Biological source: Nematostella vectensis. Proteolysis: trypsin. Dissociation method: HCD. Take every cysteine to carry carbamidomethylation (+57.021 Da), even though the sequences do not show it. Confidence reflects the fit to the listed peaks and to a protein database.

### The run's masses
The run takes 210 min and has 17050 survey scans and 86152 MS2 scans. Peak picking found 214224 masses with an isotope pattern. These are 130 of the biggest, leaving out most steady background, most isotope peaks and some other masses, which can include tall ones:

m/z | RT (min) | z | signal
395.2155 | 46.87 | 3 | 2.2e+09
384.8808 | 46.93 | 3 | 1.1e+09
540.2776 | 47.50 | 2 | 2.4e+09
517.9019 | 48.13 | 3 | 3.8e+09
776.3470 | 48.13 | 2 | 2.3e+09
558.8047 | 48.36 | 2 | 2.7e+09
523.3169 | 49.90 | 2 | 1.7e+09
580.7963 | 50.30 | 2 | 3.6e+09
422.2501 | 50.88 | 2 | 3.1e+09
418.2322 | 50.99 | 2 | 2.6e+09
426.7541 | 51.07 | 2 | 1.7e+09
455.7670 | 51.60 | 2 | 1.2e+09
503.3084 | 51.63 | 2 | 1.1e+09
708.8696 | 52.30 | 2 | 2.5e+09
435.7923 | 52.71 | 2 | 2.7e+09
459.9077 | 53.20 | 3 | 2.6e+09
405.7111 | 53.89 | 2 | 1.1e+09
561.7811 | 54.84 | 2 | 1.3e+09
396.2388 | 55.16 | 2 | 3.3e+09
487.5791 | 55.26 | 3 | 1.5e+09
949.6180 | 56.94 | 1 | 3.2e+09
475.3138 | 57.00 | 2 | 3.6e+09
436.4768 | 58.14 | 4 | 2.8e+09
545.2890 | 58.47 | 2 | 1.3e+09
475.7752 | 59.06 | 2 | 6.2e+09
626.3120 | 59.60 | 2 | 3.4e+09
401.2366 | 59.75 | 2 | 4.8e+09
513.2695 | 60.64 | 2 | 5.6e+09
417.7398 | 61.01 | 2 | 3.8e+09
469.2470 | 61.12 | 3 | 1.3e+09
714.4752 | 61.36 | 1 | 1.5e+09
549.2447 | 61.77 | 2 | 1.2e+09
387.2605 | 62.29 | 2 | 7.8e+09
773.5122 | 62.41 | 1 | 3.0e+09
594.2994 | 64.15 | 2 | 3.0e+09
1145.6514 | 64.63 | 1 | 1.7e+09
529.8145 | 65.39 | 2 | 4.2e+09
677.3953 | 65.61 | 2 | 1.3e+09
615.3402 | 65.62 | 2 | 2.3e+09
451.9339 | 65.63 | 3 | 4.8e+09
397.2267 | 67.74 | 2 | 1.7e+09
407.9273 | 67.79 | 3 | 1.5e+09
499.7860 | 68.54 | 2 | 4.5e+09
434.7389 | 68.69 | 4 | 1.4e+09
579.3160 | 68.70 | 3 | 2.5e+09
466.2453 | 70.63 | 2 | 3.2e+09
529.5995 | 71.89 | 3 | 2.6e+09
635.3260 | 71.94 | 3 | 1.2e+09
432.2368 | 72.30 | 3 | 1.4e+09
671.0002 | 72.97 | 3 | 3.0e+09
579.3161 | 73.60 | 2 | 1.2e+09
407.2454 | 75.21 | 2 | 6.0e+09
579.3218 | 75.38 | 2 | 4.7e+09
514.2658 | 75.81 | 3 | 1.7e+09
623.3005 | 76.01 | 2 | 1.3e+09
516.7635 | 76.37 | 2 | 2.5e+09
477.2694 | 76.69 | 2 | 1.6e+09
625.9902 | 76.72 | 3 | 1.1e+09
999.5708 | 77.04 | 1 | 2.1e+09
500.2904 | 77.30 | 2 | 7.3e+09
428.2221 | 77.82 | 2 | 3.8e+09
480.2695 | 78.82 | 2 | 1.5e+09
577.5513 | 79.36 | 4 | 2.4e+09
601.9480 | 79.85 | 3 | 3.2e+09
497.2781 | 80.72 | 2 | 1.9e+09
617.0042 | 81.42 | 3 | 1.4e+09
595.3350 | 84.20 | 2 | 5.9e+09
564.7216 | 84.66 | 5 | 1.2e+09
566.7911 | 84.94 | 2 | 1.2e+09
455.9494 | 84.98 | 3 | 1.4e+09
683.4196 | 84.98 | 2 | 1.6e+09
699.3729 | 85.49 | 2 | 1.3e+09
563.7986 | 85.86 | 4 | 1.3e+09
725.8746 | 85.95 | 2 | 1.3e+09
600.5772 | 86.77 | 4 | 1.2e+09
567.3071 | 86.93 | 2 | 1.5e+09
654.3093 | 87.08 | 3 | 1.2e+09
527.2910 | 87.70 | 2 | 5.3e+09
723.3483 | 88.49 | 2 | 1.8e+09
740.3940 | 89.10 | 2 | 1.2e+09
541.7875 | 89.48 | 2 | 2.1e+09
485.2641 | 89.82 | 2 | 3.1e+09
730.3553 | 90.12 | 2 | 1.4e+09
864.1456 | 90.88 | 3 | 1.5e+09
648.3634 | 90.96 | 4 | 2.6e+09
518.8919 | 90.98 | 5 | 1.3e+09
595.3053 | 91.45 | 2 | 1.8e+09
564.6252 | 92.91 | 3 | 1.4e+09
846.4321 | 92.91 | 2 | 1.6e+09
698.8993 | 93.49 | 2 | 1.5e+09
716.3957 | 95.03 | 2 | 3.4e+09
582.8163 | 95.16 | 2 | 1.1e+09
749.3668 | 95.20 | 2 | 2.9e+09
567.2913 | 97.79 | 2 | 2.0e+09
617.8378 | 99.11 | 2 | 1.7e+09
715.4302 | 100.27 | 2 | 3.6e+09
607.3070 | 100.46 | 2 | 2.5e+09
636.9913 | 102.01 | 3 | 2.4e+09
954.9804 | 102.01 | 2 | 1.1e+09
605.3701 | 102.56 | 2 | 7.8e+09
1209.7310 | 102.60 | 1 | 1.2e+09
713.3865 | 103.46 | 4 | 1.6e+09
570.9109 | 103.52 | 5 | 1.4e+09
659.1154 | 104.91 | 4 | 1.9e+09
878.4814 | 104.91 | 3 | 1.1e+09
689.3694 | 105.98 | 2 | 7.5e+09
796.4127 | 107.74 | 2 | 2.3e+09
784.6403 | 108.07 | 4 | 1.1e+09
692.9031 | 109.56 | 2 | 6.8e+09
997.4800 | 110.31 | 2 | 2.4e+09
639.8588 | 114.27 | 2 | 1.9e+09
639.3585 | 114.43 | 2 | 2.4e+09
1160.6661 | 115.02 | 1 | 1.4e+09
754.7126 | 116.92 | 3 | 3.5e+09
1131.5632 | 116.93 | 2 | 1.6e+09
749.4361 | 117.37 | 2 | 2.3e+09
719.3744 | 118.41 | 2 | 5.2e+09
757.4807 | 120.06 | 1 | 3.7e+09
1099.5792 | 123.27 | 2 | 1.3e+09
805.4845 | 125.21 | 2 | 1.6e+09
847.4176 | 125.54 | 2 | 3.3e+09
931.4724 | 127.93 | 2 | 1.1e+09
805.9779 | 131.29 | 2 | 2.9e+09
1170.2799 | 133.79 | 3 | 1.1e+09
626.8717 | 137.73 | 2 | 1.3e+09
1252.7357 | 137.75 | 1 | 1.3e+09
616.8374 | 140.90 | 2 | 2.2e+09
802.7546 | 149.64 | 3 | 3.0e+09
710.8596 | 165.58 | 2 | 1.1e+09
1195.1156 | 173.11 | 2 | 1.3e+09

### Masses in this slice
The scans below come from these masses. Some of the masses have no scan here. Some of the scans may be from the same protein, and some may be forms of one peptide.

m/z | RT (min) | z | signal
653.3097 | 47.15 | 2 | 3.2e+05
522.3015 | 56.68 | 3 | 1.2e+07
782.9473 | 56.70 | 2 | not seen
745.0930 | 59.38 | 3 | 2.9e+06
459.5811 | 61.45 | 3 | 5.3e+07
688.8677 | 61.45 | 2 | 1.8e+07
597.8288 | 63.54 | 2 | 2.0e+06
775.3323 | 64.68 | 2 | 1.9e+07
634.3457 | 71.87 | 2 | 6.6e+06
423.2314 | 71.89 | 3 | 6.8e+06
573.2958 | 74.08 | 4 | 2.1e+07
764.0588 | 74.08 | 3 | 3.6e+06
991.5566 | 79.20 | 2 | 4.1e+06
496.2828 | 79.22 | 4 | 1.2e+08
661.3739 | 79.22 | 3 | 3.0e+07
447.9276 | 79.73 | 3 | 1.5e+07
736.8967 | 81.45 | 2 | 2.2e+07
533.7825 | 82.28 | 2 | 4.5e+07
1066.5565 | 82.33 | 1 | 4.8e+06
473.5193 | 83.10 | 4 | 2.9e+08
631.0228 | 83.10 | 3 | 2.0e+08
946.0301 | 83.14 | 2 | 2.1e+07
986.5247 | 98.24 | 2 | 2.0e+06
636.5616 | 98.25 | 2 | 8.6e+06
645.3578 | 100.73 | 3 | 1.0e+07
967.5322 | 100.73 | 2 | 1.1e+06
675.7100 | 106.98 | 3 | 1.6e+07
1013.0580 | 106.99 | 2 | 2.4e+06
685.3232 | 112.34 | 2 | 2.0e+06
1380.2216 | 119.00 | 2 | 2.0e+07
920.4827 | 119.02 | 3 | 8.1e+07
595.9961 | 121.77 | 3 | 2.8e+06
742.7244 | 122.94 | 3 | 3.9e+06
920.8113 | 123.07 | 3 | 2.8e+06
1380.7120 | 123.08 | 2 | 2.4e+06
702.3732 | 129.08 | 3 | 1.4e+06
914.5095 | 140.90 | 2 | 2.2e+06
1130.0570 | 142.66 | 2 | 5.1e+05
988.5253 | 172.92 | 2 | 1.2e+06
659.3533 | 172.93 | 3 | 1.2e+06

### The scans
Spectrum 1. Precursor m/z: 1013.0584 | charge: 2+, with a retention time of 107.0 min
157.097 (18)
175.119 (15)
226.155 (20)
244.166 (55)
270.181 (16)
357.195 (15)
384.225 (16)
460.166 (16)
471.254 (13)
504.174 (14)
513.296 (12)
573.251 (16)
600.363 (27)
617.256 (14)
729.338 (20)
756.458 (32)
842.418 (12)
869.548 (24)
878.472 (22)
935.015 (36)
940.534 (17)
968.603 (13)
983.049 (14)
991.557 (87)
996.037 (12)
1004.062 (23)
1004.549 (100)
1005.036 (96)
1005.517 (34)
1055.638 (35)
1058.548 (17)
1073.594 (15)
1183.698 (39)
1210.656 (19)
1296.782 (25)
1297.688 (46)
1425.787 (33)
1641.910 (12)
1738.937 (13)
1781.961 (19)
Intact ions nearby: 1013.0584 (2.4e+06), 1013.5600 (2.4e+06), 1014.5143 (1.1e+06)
Rank 1: [Carbamyl]-LINSEEIQSVIRPMKPK, probability 0.90
Marked peaks: y2 at 244.166 | y5 at 600.363 | y6 at 756.458 | y7 at 869.548 | y8 at 968.603 | y9 at 1055.638 | y10 at 1183.698 | y11 at 1296.782 | y14 at 1641.910 | y15^2 at 878.472 | y16^2 at 935.015 | b1 at 157.097 | b2 at 270.181 | b3 at 384.225 | b4 at 471.254 | b6 at 729.338 | b7 at 842.418 | b12 at 1425.787 | b15 at 1781.961 | y2-H2O at 226.155 | y15-NH3 at 1738.937 | p-H2O^2 at 1004.062 | p-NH3^2 at 1004.549 | internal PMK at 357.195 | internal NSEE at 460.166 | internal RPMK at 513.296

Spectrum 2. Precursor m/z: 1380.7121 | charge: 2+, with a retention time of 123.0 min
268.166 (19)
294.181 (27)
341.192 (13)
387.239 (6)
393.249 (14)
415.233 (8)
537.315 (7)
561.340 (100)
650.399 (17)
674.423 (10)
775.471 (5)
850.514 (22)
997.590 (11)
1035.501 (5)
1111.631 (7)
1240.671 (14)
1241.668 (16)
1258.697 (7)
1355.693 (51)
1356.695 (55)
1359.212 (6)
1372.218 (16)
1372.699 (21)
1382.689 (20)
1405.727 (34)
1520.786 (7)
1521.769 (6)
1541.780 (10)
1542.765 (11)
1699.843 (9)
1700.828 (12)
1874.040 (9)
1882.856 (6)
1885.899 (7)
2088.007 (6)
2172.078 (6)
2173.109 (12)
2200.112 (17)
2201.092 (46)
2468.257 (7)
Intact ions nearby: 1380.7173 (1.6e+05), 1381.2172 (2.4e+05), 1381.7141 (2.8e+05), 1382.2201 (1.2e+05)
Rank 1: not identified

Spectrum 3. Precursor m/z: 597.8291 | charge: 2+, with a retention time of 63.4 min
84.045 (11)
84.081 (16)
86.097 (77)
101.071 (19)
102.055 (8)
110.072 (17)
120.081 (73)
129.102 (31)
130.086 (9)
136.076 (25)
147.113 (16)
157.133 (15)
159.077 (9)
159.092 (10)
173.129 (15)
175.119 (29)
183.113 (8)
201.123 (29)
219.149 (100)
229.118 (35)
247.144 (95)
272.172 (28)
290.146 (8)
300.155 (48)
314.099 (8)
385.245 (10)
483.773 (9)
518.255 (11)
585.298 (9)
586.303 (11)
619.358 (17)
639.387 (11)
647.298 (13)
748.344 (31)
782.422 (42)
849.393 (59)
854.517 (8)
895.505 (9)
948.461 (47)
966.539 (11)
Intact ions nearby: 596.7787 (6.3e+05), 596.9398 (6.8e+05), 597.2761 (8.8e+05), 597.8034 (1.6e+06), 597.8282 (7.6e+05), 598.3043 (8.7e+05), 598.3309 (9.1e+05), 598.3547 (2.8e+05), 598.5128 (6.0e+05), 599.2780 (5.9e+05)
Rank 1: LDAIYGTWKK, probability 0.99
Marked peaks: y1 at 147.113 | y5 at 619.358 | y6 at 782.422 | y7 at 895.505 | y8 at 966.539 | y8^2 at 483.773 | b2 at 229.118 | b3 at 300.155 | y1-H2O at 129.102 | y1-NH3 at 130.086 | a2 at 201.123 | Imm-K-NH3 at 84.081 | Imm-L/I at 86.097 | Imm-Y at 136.076 | Imm-W at 159.092

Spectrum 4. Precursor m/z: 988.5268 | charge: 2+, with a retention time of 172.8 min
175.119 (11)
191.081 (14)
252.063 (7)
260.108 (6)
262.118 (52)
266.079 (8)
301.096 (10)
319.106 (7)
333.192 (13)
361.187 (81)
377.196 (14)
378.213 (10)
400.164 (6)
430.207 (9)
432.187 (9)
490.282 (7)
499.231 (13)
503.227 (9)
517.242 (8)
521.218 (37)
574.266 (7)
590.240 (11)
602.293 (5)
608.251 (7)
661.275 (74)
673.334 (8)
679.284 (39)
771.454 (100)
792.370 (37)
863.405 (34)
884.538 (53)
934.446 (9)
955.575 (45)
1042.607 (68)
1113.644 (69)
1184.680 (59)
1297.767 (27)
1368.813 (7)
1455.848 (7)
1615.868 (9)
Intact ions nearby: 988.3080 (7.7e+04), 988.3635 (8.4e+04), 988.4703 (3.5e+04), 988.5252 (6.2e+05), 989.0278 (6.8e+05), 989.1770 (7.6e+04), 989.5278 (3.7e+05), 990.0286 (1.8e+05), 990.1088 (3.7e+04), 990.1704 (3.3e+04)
Rank 1: [Carbamyl]-FAVCSALAASALPALIMAR, probability 0.90
Marked peaks: y1 at 175.119 | y3 at 377.196 | y4 at 490.282 | y7 at 771.454 | y8 at 884.538 | y9 at 955.575 | y10 at 1042.607 | y11 at 1113.644 | y12 at 1184.680 | y13 at 1297.767 | y14 at 1368.813 | y15 at 1455.848 | y16 at 1615.868 | b1 at 191.081 | b2 at 262.118 | b3 at 361.187 | b4 at 521.218 | b5 at 608.251 | b6 at 679.284 | b7 at 792.370 | b8 at 863.405 | b9 at 934.446 | b5-H2O at 590.240 | b6-H2O at 661.275 | a3 at 333.192 | internal VC at 260.108 | internal CSA-H2O at 301.096 | internal CSA at 319.106 | internal CSAL at 432.187

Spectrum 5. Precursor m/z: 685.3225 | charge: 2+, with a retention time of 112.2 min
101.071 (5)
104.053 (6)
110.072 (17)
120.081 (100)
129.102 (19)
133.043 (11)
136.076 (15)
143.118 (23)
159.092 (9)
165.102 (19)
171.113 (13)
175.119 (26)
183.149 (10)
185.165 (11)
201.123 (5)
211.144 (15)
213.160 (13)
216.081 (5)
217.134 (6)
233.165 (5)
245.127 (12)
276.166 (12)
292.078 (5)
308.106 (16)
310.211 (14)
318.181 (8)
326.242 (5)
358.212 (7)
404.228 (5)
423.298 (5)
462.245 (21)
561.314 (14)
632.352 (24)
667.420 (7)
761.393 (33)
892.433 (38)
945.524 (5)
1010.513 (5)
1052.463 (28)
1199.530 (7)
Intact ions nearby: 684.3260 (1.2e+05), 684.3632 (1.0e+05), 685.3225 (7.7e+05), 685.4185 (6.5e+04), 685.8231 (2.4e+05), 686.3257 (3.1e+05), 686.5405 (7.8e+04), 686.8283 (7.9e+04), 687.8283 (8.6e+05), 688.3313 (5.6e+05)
Rank 1: GLFCMEAVWTR, probability 0.99
Marked peaks: y1 at 175.119 | y2 at 276.166 | y3 at 462.245 | y4 at 561.314 | y5 at 632.352 | y6 at 761.393 | y7 at 892.433 | y8 at 1052.463 | y9 at 1199.530 | b2 at 171.113 | b3 at 318.181 | a2 at 143.118 | internal CM at 292.078 | internal FC at 308.106 | Imm-M at 104.053 | Imm-F at 120.081 | Imm-C(cam) at 133.043 | Imm-W at 159.092

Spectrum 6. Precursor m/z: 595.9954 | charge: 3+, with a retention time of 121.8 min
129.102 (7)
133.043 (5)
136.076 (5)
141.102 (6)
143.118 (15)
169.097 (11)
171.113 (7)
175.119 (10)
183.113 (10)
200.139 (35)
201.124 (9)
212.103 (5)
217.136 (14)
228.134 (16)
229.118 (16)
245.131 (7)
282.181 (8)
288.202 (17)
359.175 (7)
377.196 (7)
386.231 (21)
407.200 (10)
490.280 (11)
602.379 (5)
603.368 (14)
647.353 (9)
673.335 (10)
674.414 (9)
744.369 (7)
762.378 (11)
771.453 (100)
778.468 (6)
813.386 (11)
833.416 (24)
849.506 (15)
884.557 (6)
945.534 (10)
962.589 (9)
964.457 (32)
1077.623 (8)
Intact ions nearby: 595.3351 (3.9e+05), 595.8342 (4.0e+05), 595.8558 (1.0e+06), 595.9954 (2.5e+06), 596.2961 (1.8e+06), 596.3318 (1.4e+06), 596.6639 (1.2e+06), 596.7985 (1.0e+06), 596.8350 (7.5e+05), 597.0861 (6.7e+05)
Relative to scan 4, this peptide measures about 190.07 Da lighter. Recurring here: scan 4's y1, y3, y4 and y7. Shifted by that mass: that scan's b3 to 171.113 (b2 here), b8 to 673.335 (b7 here), b9 to 744.369 (b8 here).
Rank 1: AVCSALAASALPALIMAR, probability 0.99
Marked peaks: y1 at 175.119 | y3 at 377.196 | y4 at 490.280 | y5 at 603.368 | y7 at 771.453 | y7^2 at 386.231 | b2 at 171.113 | b7 at 673.335 | b8 at 744.369 | b9-H2O at 813.386 | a2 at 143.118 | internal PA-CO at 141.102 | internal PA at 169.097 | internal IM-CO at 217.136 | internal IM at 245.131 | internal ALP at 282.181 | Imm-C(cam) at 133.043

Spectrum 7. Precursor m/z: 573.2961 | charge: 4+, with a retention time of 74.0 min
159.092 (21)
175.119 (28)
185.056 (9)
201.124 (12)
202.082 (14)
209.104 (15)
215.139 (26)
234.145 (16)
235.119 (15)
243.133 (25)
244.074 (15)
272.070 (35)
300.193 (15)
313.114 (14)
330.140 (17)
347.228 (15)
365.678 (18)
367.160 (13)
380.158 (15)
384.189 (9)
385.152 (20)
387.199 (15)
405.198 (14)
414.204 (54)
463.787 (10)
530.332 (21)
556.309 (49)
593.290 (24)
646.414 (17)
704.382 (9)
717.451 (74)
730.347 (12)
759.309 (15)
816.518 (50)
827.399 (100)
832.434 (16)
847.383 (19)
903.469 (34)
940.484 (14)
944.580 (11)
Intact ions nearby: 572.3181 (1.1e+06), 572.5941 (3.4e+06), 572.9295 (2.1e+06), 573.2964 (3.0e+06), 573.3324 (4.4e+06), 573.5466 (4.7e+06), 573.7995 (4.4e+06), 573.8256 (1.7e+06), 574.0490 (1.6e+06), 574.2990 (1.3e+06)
Rank 1: ECLLAHQAQSLVIPHSTTER, probability 0.90
Marked peaks: y1 at 175.119 | y5 at 593.290 | y6 at 730.347 | y6^2 at 365.678 | y7 at 827.399 | y7^2 at 414.204 | y8 at 940.484 | y3-H2O at 387.199 | y7-H2O^2 at 405.198 | b2-H2O at 272.070 | b3-H2O at 385.152 | internal SLV at 300.193

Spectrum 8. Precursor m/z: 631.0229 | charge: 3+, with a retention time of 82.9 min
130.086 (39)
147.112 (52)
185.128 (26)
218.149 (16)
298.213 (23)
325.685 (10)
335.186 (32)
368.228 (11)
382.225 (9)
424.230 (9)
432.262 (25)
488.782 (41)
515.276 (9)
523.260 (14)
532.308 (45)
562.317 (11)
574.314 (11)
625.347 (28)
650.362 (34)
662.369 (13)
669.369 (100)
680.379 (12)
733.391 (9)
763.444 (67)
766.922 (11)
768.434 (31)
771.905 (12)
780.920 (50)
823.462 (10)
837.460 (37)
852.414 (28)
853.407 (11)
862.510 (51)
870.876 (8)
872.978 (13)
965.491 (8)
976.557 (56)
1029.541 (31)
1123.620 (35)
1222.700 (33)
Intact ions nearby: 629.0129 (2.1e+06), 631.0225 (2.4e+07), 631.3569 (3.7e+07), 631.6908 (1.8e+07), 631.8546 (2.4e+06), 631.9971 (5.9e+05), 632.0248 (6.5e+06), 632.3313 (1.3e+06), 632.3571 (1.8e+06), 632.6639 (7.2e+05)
Rank 1: APIRPDLVNFVHSNIAK, probability 0.99
Marked peaks: y1 at 147.112 | y2 at 218.149 | y5 at 532.308 | y6 at 669.369 | y6^2 at 335.186 | y7 at 768.434 | y9 at 1029.541 | y9^2 at 515.276 | b6 at 650.362 | b6^2 at 325.685 | b7 at 763.444 | b7^2 at 382.225 | b8 at 862.510 | b9 at 976.557 | b9^2 at 488.782 | b10 at 1123.620 | b10^2 at 562.317 | b11 at 1222.700 | b12^2 at 680.379 | b14^2 at 780.920 | b15^2 at 837.460 | b16^2 at 872.978 | y1-NH3 at 130.086 | b14-H2O^2 at 771.905 | p-NH3^3 at 625.347 | internal IA at 185.128

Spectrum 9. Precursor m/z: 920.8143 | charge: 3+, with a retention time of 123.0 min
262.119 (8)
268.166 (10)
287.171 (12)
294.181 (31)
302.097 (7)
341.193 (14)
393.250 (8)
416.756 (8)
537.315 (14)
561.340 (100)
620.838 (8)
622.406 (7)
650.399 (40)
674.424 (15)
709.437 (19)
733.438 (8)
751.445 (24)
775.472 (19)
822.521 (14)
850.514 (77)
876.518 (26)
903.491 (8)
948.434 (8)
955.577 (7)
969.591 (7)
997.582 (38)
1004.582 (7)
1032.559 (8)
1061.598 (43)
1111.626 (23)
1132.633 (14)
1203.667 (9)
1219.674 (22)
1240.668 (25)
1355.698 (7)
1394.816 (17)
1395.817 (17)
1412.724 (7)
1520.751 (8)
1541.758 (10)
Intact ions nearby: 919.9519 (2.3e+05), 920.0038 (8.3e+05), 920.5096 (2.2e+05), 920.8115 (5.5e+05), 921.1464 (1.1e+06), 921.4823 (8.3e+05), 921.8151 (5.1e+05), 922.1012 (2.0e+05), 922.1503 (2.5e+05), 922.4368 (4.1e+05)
Rank 1: no reliable match

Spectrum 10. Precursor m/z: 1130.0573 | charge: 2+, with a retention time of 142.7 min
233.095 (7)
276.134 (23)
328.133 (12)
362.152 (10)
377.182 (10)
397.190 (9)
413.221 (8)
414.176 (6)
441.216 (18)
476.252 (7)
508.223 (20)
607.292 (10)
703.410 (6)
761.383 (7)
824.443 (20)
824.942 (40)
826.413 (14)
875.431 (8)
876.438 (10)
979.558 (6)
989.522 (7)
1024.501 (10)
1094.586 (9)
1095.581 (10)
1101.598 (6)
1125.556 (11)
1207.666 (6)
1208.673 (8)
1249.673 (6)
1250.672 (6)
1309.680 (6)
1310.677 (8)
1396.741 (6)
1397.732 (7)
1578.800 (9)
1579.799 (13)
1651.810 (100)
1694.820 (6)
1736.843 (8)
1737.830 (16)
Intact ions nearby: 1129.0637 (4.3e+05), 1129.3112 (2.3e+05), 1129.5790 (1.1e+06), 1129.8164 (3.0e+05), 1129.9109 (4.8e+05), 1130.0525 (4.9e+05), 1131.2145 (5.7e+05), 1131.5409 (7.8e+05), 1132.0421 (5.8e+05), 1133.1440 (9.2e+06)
Rank 1: MTFQVPGGMAITGAMLQWYR at M+1, probability 0.90
Marked peaks: y8 at 1024.501 | y9 at 1125.556 | y11 at 1309.680 | y15 at 1651.810 | y15^2 at 826.413 | b2 at 233.095 | b4 at 508.223 | b5 at 607.292 | b3-H2O at 362.152 | internal TFQ at 377.182 | internal TFQV at 476.252 | y11 isotope at 1310.677

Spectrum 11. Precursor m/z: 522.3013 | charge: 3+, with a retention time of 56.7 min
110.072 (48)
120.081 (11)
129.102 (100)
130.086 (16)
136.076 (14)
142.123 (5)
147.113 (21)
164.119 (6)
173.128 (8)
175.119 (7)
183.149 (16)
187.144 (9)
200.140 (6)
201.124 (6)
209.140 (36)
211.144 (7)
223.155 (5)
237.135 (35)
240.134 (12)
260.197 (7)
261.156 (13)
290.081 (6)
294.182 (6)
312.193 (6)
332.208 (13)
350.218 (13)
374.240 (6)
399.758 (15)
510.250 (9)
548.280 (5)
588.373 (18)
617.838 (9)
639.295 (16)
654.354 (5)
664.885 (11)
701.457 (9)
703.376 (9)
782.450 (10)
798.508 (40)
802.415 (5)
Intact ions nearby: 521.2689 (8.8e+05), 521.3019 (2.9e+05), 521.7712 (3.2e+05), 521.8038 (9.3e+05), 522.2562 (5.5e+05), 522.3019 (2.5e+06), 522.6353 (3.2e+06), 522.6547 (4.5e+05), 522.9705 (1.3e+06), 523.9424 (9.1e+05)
Rank 1: HVICEKPITLNLK, probability 0.99
Marked peaks: y1 at 147.113 | y2 at 260.197 | y3 at 374.240 | y5 at 588.373 | y6 at 701.457 | y7 at 798.508 | y7^2 at 399.758 | y11^2 at 664.885 | b2 at 237.135 | b3 at 350.218 | b4 at 510.250 | b5 at 639.295 | y1-H2O at 129.102 | y1-NH3 at 130.086 | b3-H2O at 332.208 | a2 at 209.140 | internal PI-CO at 183.149 | internal PI at 211.144 | internal CE at 290.081 | internal PIT-H2O at 294.182 | internal PIT at 312.193 | Imm-H at 110.072

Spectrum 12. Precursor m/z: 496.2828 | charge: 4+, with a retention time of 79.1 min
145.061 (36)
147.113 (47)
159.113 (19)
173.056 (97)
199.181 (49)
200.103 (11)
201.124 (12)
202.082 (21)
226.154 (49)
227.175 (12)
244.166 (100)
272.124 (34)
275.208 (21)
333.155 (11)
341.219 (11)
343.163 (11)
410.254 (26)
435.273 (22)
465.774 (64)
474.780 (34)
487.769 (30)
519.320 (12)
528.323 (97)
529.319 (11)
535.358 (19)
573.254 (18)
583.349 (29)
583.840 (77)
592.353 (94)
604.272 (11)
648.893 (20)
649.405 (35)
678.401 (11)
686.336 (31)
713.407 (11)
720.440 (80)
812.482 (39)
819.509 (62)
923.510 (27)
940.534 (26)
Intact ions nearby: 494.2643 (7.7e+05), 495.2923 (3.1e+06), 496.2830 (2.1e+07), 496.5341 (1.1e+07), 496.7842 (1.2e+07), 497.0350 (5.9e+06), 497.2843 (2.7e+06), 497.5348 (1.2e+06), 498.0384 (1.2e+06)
Compared with scan 1, this peptide measures about 43.00 Da lighter. Shared peaks include that scan's y2. Shifted by that mass: scan 1's b2 to 227.175, b3 to 341.219, b6 to 686.336.
Rank 1: LINSEEIQSVIRPMKPK, probability 0.99
Marked peaks: y1 at 147.113 | y2 at 244.166 | y7^2 at 435.273 | y9^2 at 528.323 | y10^2 at 592.353 | y11^2 at 648.893 | b2 at 227.175 | b3 at 341.219 | b6 at 686.336 | y2-H2O at 226.154 | y9-H2O^2 at 519.320 | y10-H2O^2 at 583.349 | y10-NH3^2 at 583.840 | a2 at 199.181 | internal NS at 202.082

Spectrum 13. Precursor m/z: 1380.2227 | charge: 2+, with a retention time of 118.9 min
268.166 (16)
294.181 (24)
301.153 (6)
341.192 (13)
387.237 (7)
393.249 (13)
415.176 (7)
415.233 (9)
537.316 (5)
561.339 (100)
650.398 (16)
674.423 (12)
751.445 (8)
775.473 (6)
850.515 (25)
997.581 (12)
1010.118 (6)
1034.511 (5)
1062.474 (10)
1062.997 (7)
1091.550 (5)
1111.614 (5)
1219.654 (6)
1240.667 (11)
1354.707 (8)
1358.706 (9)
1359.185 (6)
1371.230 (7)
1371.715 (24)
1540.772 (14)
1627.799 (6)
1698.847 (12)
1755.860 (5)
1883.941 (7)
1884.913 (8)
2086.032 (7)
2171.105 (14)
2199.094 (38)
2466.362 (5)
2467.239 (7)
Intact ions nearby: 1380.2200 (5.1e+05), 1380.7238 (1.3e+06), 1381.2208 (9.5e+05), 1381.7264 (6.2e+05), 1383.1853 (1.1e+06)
Rank 1: [Acetyl]-AARPVITVFNENGESAGQTTLPAVFK, probability 0.99
Marked peaks: y2 at 294.181 | y3 at 393.249 | y5 at 561.339 | y6 at 674.423 | y7 at 775.473 | y12 at 1219.654 | b3 at 341.192 | b5 at 537.316 | b6 at 650.398 | b7 at 751.445 | b8 at 850.515 | b9 at 997.581 | b10 at 1111.614 | b11 at 1240.667 | b12 at 1354.707 | b14 at 1540.772 | b15 at 1627.799 | b16 at 1698.847 | b17 at 1755.860 | b18 at 1883.941 | b20 at 2086.032 | b21 at 2199.094 | b20-H2O^2 at 1034.511 | b21-NH3^2 at 1091.550 | a21 at 2171.105 | p-H2O^2 at 1371.230 | p-NH3^2 at 1371.715 | internal PAV at 268.166 | internal PAVF at 415.233

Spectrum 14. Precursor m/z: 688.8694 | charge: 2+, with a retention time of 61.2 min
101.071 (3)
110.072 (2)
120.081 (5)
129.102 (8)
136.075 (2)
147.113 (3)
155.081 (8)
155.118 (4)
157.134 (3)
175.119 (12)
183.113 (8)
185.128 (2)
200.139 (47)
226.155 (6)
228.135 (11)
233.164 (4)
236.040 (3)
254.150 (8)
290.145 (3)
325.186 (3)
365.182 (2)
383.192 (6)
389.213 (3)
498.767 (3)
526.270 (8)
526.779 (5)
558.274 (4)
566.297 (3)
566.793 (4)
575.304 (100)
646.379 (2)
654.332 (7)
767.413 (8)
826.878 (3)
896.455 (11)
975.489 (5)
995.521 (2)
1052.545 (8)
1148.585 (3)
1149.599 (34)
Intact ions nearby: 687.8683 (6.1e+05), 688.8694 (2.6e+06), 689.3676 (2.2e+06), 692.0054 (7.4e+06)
Rank 1: NLPGVELQHVDR, probability 0.99
Marked peaks: y1 at 175.119 | y2 at 290.145 | y3 at 389.213 | y4 at 526.270 | y5 at 654.332 | y6 at 767.413 | y7 at 896.455 | y8 at 995.521 | y9 at 1052.545 | y9^2 at 526.779 | y10 at 1149.599 | y10^2 at 575.304 | b2 at 228.135 | b3 at 325.186 | y10-H2O^2 at 566.297 | y10-NH3^2 at 566.793 | b4-NH3 at 365.182 | a2 at 200.139 | internal PG at 155.081 | internal PGV at 254.150 | internal PGVE at 383.192 | Imm-Q at 101.071 | Imm-H at 110.072

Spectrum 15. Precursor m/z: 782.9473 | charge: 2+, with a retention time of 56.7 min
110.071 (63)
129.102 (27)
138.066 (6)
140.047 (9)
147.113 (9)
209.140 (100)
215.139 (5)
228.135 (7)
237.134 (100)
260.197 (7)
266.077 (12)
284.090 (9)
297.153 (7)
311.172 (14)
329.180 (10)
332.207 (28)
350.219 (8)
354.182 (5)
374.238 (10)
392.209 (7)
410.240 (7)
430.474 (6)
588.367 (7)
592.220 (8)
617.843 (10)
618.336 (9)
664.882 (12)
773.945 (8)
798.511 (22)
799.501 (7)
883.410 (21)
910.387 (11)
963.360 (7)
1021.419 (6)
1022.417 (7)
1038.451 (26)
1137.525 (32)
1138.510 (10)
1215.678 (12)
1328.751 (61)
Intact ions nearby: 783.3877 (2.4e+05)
Same neutral mass as scan 11, at another charge and at about the same time. Shared peaks include scan 11's b2, b3, y1, y2, y3, y5, y7 and y11^2.
Rank 1: HVICEKPITLNLK, probability 0.99
Marked peaks: y1 at 147.113 | y2 at 260.197 | y3 at 374.238 | y5 at 588.367 | y7 at 798.511 | y10 at 1215.678 | y11 at 1328.751 | y11^2 at 664.882 | b2 at 237.134 | b3 at 350.219 | y1-H2O at 129.102 | b3-H2O at 332.207 | a2 at 209.140 | p-H2O^2 at 773.945 | internal IT at 215.139 | internal LN at 228.135 | internal TLN-H2O at 311.172 | internal TLN at 329.180 | Imm-H at 110.071

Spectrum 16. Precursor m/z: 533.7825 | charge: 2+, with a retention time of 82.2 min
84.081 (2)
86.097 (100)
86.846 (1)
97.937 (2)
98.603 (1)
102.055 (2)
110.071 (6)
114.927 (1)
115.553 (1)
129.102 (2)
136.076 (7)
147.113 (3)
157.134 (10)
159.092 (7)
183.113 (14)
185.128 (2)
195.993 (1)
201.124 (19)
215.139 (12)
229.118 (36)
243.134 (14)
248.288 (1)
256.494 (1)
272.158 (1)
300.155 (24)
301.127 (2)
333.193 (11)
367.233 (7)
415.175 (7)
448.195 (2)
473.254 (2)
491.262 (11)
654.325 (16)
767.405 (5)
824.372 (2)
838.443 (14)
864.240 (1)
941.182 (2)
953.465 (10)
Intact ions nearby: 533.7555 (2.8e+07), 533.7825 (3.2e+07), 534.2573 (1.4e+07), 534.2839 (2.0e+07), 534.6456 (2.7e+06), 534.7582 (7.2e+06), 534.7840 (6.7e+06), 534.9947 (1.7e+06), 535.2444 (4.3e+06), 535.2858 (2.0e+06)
Relative to scan 3, the neutral mass is about 128.09 Da lighter. Shared peaks include that scan's b2, b3 and y1. Moved by the same mass: that scan's y5 to 491.262 (y4 here), y6 to 654.325 (y5 here), y7 to 767.405 (y6 here), y8 to 838.443 (y7 here).
Rank 1: LDAIYGTWK, probability 0.99
Marked peaks: y1 at 147.113 | y2 at 333.193 | y4 at 491.262 | y5 at 654.325 | y6 at 767.405 | y7 at 838.443 | y8 at 953.465 | b2 at 229.118 | b3 at 300.155 | y1-H2O at 129.102 | y4-H2O at 473.254 | a2 at 201.124 | a3 at 272.158 | internal AI-CO at 157.134 | internal AI at 185.128 | Imm-K-NH3 at 84.081 | Imm-L/I at 86.097 | Imm-Y at 136.076 | Imm-W at 159.092

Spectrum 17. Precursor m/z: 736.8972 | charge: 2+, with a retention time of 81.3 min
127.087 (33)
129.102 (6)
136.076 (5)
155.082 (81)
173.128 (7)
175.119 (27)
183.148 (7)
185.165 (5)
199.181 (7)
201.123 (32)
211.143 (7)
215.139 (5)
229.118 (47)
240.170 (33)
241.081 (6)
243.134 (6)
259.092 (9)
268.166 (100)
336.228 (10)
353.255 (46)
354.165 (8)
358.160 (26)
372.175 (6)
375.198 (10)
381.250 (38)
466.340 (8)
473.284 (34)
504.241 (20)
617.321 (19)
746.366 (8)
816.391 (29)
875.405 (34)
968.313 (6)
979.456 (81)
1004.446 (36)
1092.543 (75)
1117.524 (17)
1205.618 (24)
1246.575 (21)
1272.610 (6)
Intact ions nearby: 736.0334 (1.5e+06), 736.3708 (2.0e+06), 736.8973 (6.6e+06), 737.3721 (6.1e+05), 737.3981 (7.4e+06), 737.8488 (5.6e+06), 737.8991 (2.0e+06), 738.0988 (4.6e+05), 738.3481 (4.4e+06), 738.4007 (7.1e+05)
Rank 1: GPLIIYNNDQGLR, probability 0.99
Marked peaks: y1 at 175.119 | y4 at 473.284 | y7 at 816.391 | y8 at 979.456 | y9 at 1092.543 | y10 at 1205.618 | b2 at 155.082 | b3 at 268.166 | b4 at 381.250 | a2 at 127.087 | a3 at 240.170 | a4 at 353.255 | internal PL-CO at 183.148 | internal PL at 211.143 | Imm-Y at 136.076
Probably co-isolated: VEELEEELEAER [z=2] - b2 at 229.118 | b3 at 358.160 | y3 at 375.198 | y4 at 504.241 | y6 at 746.366 | y7 at 875.405 | y10 at 1246.575

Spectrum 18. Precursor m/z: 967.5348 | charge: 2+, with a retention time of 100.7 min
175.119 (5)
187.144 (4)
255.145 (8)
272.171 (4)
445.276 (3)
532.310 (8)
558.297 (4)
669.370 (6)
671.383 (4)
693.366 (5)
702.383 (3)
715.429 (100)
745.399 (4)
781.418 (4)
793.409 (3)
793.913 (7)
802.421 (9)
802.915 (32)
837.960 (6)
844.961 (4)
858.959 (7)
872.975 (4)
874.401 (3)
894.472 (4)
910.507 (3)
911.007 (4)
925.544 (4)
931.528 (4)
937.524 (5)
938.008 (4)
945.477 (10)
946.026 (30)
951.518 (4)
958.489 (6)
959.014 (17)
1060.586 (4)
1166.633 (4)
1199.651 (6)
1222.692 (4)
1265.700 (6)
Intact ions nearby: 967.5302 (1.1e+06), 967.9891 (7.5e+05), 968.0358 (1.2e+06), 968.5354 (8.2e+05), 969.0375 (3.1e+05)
Relative to scan 8, the neutral mass is about 43.01 Da heavier. Shared peaks include that scan's y5 and y6. Shifted by that mass, divided by the ion's charge: scan 8's b6 to 693.366, b10 to 1166.633, b11 to 1265.700, b14^2 to 802.421, b15^2 to 858.959.
Rank 1: [Carbamyl]-APIRPDLVNFVHSNIAK, probability 0.85
Marked peaks: y4 at 445.276 | y5 at 532.310 | y6 at 669.370 | y16^2 at 910.507 | b6 at 693.366 | b10 at 1166.633 | b11 at 1265.700 | b13^2 at 745.399 | b14^2 at 802.421 | b15^2 at 858.959 | b16^2 at 894.472 | b14-H2O^2 at 793.409 | b14-NH3^2 at 793.913 | p-NH3^2 at 959.014 | y16^2 isotope at 911.007

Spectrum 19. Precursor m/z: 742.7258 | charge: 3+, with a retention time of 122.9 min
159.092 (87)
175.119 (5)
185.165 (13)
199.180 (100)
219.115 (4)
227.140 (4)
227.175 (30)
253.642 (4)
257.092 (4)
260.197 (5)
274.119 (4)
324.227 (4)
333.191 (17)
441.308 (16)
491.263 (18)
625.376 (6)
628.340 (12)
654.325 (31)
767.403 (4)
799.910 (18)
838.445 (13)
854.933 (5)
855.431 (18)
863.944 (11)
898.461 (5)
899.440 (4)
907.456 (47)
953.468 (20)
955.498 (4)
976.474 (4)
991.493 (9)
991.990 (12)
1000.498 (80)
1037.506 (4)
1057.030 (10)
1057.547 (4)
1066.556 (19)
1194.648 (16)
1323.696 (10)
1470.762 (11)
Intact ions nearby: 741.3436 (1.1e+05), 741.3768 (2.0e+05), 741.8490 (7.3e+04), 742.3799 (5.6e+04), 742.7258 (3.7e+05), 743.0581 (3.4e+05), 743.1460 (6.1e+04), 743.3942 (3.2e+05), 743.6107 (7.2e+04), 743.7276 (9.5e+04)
Against scan 16, this peptide measures about 1159.61 Da heavier. The peaks in common include scan 16's y2, y4, y5, y6, y7 and y8.
Rank 1: IIWSQGAFEKLDAIYGTWK, probability 0.99
Marked peaks: y2 at 333.191 | y4 at 491.263 | y5 at 654.325 | y6 at 767.403 | y7 at 838.445 | y8 at 953.468 | y9 at 1066.556 | y10 at 1194.648 | y11 at 1323.696 | y12 at 1470.762 | y14^2 at 799.910 | y15^2 at 863.944 | y16^2 at 907.456 | y17^2 at 1000.498 | y18^2 at 1057.030 | b2 at 227.175 | b5 at 628.340 | y15-H2O^2 at 854.933 | y15-NH3^2 at 855.431 | y16-H2O^2 at 898.461 | y17-H2O^2 at 991.493 | y17-NH3^2 at 991.990 | a2 at 199.180 | internal WS at 274.119 | Imm-W at 159.092

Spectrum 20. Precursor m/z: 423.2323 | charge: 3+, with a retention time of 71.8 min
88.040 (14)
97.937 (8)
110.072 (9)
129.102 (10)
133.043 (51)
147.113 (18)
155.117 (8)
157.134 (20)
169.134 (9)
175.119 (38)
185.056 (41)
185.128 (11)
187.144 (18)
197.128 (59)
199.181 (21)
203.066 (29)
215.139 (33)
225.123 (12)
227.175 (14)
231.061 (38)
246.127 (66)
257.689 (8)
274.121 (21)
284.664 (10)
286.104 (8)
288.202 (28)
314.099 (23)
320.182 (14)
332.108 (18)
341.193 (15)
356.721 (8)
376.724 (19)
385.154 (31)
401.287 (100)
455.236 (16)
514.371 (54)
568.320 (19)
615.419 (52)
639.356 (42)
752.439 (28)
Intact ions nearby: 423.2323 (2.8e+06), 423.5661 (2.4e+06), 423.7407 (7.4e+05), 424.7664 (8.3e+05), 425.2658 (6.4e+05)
Rank 1: ELCILALNHGK, probability 0.99
Marked peaks: y1 at 147.113 | y3 at 341.193 | y4 at 455.236 | y5 at 568.320 | y5^2 at 284.664 | y6 at 639.356 | y6^2 at 320.182 | y7 at 752.439 | y7^2 at 376.724 | y1-H2O at 129.102 | b2-H2O at 225.123 | b3-H2O at 385.154 | a2 at 215.139 | Imm-H at 110.072 | Imm-C(cam) at 133.043

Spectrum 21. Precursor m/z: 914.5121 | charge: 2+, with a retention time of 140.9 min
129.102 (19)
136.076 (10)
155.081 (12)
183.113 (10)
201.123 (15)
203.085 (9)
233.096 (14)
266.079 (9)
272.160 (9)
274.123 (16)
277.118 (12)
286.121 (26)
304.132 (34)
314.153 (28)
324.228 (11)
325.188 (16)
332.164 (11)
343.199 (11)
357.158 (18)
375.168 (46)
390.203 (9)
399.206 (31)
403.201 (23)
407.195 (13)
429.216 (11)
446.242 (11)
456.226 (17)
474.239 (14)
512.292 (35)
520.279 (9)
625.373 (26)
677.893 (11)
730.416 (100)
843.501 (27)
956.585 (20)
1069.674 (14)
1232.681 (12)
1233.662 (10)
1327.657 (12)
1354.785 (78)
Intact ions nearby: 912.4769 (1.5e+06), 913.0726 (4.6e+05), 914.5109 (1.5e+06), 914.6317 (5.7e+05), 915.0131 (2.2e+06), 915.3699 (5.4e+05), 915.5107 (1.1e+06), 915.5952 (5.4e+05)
Rank 1: VTMAAPGMLIIPIIMEK, probability 0.99
Marked peaks: y3 at 407.195 | y4 at 520.279 | y6 at 730.416 | y7 at 843.501 | y8 at 956.585 | y9 at 1069.674 | y12 at 1354.785 | y12^2 at 677.893 | b2 at 201.123 | b3 at 332.164 | b4 at 403.201 | b5 at 474.239 | y1-H2O at 129.102 | b2-H2O at 183.113 | b3-H2O at 314.153 | b5-H2O at 456.226 | a5 at 446.242 | internal PG at 155.081 | internal MA at 203.085 | internal TM at 233.096 | internal MAA at 274.123 | internal PGM at 286.121 | internal TMA at 304.132 | internal IIP at 324.228 | internal APGM at 357.158 | internal TMAA at 375.168 | internal PGML at 399.206 | internal PGMLI at 512.292 | internal PGMLII at 625.373

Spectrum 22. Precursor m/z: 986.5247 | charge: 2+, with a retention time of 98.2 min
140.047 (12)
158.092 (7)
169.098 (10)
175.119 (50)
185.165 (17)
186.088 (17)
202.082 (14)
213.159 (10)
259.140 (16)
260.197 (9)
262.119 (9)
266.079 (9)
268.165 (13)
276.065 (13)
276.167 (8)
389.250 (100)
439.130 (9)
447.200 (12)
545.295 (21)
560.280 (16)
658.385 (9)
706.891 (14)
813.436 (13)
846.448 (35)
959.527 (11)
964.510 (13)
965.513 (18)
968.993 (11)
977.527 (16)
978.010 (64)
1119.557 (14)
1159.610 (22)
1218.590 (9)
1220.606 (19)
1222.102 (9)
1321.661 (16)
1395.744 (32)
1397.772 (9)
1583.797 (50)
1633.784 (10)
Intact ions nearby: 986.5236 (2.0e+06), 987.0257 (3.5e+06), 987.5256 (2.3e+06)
Rank 1: ANFNLPRPIMLNSDLTR, probability 0.90
Marked peaks: y1 at 175.119 | y2 at 276.167 | y3 at 389.250 | y10 at 1159.610 | y12^2 at 706.891 | b2 at 186.088 | b4 at 447.200 | b5 at 560.280 | b7 at 813.436 | b14 at 1583.797 | y2-NH3 at 259.140 | y12-NH3 at 1395.744 | a2 at 158.092 | p-H2O^2 at 977.527 | p-NH3^2 at 978.010 | internal NS at 202.082 | internal NF at 262.119

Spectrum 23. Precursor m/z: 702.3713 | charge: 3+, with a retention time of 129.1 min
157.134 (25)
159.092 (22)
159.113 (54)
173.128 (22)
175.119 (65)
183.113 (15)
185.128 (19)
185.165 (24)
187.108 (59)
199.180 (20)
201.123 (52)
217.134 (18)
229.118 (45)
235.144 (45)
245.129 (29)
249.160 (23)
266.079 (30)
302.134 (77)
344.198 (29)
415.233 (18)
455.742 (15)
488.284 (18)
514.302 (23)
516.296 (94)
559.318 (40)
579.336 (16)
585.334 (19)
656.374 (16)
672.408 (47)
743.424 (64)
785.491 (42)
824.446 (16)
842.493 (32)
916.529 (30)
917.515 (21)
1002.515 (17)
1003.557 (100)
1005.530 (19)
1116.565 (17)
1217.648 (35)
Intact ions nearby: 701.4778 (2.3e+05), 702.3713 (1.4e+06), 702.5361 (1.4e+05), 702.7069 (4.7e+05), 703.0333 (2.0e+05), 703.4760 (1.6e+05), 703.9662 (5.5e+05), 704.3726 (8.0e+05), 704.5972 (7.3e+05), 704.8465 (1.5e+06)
Rank 1: YVPFVAVAAANCVNIPLMR, probability 0.90
Marked peaks: y1 at 175.119 | y4 at 516.296 | y6 at 743.424 | y7 at 842.493 | y8 at 1002.515 | y9 at 1116.565 | b2-H2O at 245.129 | a2 at 235.144 | internal VPF at 344.198 | internal PFVA at 415.233 | internal PFVAV at 514.302

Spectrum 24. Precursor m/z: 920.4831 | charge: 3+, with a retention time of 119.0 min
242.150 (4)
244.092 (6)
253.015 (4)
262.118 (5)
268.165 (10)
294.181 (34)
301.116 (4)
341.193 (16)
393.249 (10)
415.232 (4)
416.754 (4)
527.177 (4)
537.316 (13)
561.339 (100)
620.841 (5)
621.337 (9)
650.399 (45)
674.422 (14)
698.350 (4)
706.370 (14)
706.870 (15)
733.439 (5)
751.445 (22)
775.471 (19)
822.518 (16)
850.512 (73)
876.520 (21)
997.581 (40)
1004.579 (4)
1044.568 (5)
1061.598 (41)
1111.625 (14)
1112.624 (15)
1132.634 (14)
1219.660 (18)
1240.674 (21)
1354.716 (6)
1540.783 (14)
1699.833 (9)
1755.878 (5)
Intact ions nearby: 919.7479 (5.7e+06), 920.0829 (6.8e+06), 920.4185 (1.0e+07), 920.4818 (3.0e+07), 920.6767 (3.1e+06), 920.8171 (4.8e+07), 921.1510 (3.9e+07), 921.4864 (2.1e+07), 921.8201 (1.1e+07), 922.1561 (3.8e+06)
Same neutral mass as scan 13, in a different charge state and at about the same time. Recurring here: that scan's b14, b17, y2, y3, y5, y6, y7 and y12.
Rank 1: [Acetyl]-AARPVITVFNENGESAGQTTLPAVFK, probability 0.99
Marked peaks: y2 at 294.181 | y3 at 393.249 | y5 at 561.339 | y6 at 674.422 | y7 at 775.471 | y8 at 876.520 | y9 at 1004.579 | y10 at 1061.598 | y11 at 1132.634 | y12 at 1219.660 | b3 at 341.193 | b5 at 537.316 | b6 at 650.399 | b7 at 751.445 | b8 at 850.512 | b9 at 997.581 | b10 at 1111.625 | b11 at 1240.674 | b11^2 at 620.841 | b12 at 1354.716 | b13^2 at 706.370 | b14 at 1540.783 | b17 at 1755.878 | y10-NH3 at 1044.568 | b7-H2O at 733.439 | b8-H2O^2 at 416.754 | a8 at 822.518 | internal NE at 244.092 | internal FN at 262.118 | internal PAV at 268.165 | internal ENG at 301.116 | internal PAVF at 415.232 | b13^2 isotope at 706.870 | b10 isotope at 1112.624

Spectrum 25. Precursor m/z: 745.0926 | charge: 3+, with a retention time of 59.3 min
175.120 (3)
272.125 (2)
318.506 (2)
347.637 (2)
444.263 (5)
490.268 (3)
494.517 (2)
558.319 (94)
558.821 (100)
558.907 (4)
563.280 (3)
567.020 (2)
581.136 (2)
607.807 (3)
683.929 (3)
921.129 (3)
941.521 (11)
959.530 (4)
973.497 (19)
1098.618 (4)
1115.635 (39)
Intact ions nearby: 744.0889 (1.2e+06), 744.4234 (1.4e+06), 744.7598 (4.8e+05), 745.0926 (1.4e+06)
Rank 1: none found

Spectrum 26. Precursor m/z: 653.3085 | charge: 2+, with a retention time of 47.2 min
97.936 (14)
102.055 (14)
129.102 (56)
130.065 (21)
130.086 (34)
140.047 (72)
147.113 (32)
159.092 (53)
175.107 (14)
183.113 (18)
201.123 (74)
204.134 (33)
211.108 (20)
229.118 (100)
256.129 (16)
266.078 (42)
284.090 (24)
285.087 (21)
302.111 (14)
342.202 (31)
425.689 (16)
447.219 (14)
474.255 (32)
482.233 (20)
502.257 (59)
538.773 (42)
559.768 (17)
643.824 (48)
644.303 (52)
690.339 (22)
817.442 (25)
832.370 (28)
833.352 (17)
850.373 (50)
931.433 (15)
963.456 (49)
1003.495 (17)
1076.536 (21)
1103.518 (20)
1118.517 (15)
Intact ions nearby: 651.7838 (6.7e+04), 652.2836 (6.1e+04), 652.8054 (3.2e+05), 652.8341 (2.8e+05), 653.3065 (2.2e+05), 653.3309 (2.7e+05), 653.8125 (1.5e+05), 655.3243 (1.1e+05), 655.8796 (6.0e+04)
Rank 1: TTATVNEDPTEK, probability 0.90
Marked peaks: y1 at 147.113 | y8 at 931.433 | y10 at 1103.518 | b5 at 474.255 | b8 at 832.370 | y1-H2O at 129.102 | y1-NH3 at 130.086 | b3-H2O at 256.129 | a2 at 175.107 | p-H2O^2 at 644.303 | Imm-E at 102.055

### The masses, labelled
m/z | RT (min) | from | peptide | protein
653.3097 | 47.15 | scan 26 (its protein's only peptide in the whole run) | TTATVNEDPTEK | Kinesin-like protein (A7RUT6) (rests on one peptide)
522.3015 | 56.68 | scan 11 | HVICEKPITLNLK | Trans-1,2-dihydrobenzene-1,2-diol dehydrogenase (A7SPL2)
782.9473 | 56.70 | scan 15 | HVICEKPITLNLK | Trans-1,2-dihydrobenzene-1,2-diol dehydrogenase (A7SPL2)
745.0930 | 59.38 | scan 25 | unknown | -
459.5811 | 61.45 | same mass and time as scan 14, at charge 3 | NLPGVELQHVDR | Large ribosomal subunit protein uL4 C-terminal domain-containing protein (A7SZ61)
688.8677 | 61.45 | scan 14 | NLPGVELQHVDR | Large ribosomal subunit protein uL4 C-terminal domain-containing protein (A7SZ61)
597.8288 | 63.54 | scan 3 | LDAIYGTWKK | Large ribosomal subunit protein uL4 C-terminal domain-containing protein (A7SZ61)
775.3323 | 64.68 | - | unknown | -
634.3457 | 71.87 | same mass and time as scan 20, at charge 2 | ELCILALNHGK | Trans-1,2-dihydrobenzene-1,2-diol dehydrogenase (A7SPL2)
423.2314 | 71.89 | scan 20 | ELCILALNHGK | Trans-1,2-dihydrobenzene-1,2-diol dehydrogenase (A7SPL2)
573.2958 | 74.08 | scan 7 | ECLLAHQAQSLVIPHSTTER | Trans-1,2-dihydrobenzene-1,2-diol dehydrogenase (A7SPL2)
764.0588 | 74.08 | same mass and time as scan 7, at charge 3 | ECLLAHQAQSLVIPHSTTER | Trans-1,2-dihydrobenzene-1,2-diol dehydrogenase (A7SPL2)
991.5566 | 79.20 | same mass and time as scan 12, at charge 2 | LINSEEIQSVIRPMKPK | Large ribosomal subunit protein uL4 C-terminal domain-containing protein (A7SZ61)
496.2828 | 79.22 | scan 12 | LINSEEIQSVIRPMKPK | Large ribosomal subunit protein uL4 C-terminal domain-containing protein (A7SZ61)
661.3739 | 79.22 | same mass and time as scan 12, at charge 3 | LINSEEIQSVIRPMKPK | Large ribosomal subunit protein uL4 C-terminal domain-containing protein (A7SZ61)
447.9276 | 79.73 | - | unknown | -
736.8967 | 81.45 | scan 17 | GPLIIYNNDQGLR | Large ribosomal subunit protein uL4 C-terminal domain-containing protein (A7SZ61)
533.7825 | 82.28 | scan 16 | LDAIYGTWK | Large ribosomal subunit protein uL4 C-terminal domain-containing protein (A7SZ61)
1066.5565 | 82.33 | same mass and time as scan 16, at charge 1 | LDAIYGTWK | Large ribosomal subunit protein uL4 C-terminal domain-containing protein (A7SZ61)
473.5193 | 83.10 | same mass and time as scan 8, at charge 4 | APIRPDLVNFVHSNIAK | Large ribosomal subunit protein uL4 C-terminal domain-containing protein (A7SZ61)
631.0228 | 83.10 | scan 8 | APIRPDLVNFVHSNIAK | Large ribosomal subunit protein uL4 C-terminal domain-containing protein (A7SZ61)
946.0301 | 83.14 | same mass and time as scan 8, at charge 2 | APIRPDLVNFVHSNIAK | Large ribosomal subunit protein uL4 C-terminal domain-containing protein (A7SZ61)
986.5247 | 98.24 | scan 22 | ANFNLPRPIMLNSDLTR | Large ribosomal subunit protein uL4 C-terminal domain-containing protein (A7SZ61)
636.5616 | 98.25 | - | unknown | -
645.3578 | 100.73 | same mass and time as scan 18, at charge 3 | [Carbamyl]-APIRPDLVNFVHSNIAK | Large ribosomal subunit protein uL4 C-terminal domain-containing protein (A7SZ61)
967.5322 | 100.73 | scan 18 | [Carbamyl]-APIRPDLVNFVHSNIAK | Large ribosomal subunit protein uL4 C-terminal domain-containing protein (A7SZ61)
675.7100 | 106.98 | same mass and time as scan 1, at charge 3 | [Carbamyl]-LINSEEIQSVIRPMKPK | Large ribosomal subunit protein uL4 C-terminal domain-containing protein (A7SZ61)
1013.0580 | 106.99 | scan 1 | [Carbamyl]-LINSEEIQSVIRPMKPK | Large ribosomal subunit protein uL4 C-terminal domain-containing protein (A7SZ61)
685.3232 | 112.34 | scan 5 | GLFCMEAVWTR | Trans-1,2-dihydrobenzene-1,2-diol dehydrogenase (A7SPL2)
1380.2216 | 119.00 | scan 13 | [Acetyl]-AARPVITVFNENGESAGQTTLPAVFK | Large ribosomal subunit protein uL4 C-terminal domain-containing protein (A7SZ61)
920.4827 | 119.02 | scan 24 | [Acetyl]-AARPVITVFNENGESAGQTTLPAVFK | Large ribosomal subunit protein uL4 C-terminal domain-containing protein (A7SZ61)
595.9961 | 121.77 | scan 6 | AVCSALAASALPALIMAR | Large ribosomal subunit protein uL4 C-terminal domain-containing protein (A7SZ61)
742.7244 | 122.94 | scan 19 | IIWSQGAFEKLDAIYGTWK | Large ribosomal subunit protein uL4 C-terminal domain-containing protein (A7SZ61)
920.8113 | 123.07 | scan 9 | unknown | -
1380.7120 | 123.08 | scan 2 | unknown | -
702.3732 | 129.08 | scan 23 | YVPFVAVAAANCVNIPLMR | Sidoreflexin (A7SPX2)
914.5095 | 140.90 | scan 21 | VTMAAPGMLIIPIIMEK | Sidoreflexin (A7SPX2)
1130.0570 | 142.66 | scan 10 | MTFQVPGGMAITGAMLQWYR at M+1 | Sidoreflexin (A7SPX2)
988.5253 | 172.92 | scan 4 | [Carbamyl]-FAVCSALAASALPALIMAR | Large ribosomal subunit protein uL4 C-terminal domain-containing protein (A7SZ61)
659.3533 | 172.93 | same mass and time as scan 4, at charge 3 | [Carbamyl]-FAVCSALAASALPALIMAR | Large ribosomal subunit protein uL4 C-terminal domain-containing protein (A7SZ61)

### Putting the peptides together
- Scans 1, 3, 4, 6, 8, 12, 13, 14, 16, 17, 18, 19, 22 and 24: 11 peptides of Large ribosomal subunit protein uL4 C-terminal domain-containing protein (NEMVEDRAFT_v1g237610, A7SZ61). These scans cover residues 2-44, 120-138, 204-216, 221-232, 248-267 and 273-306 of its 358 residues.
- Scans 5, 7, 11, 15 and 20: 4 peptides of Trans-1,2-dihydrobenzene-1,2-diol dehydrogenase (NEMVEDRAFT_v1g172894, A7SPL2). These scans cover residues 83-106, 119-129 and 302-321 of its 340 residues.
- Scans 10, 21 and 23: 3 peptides of Sidoreflexin (NEMVEDRAFT_v1g246668, A7SPX2). These scans cover residues 89-108, 175-193 and 230-246 of its 319 residues.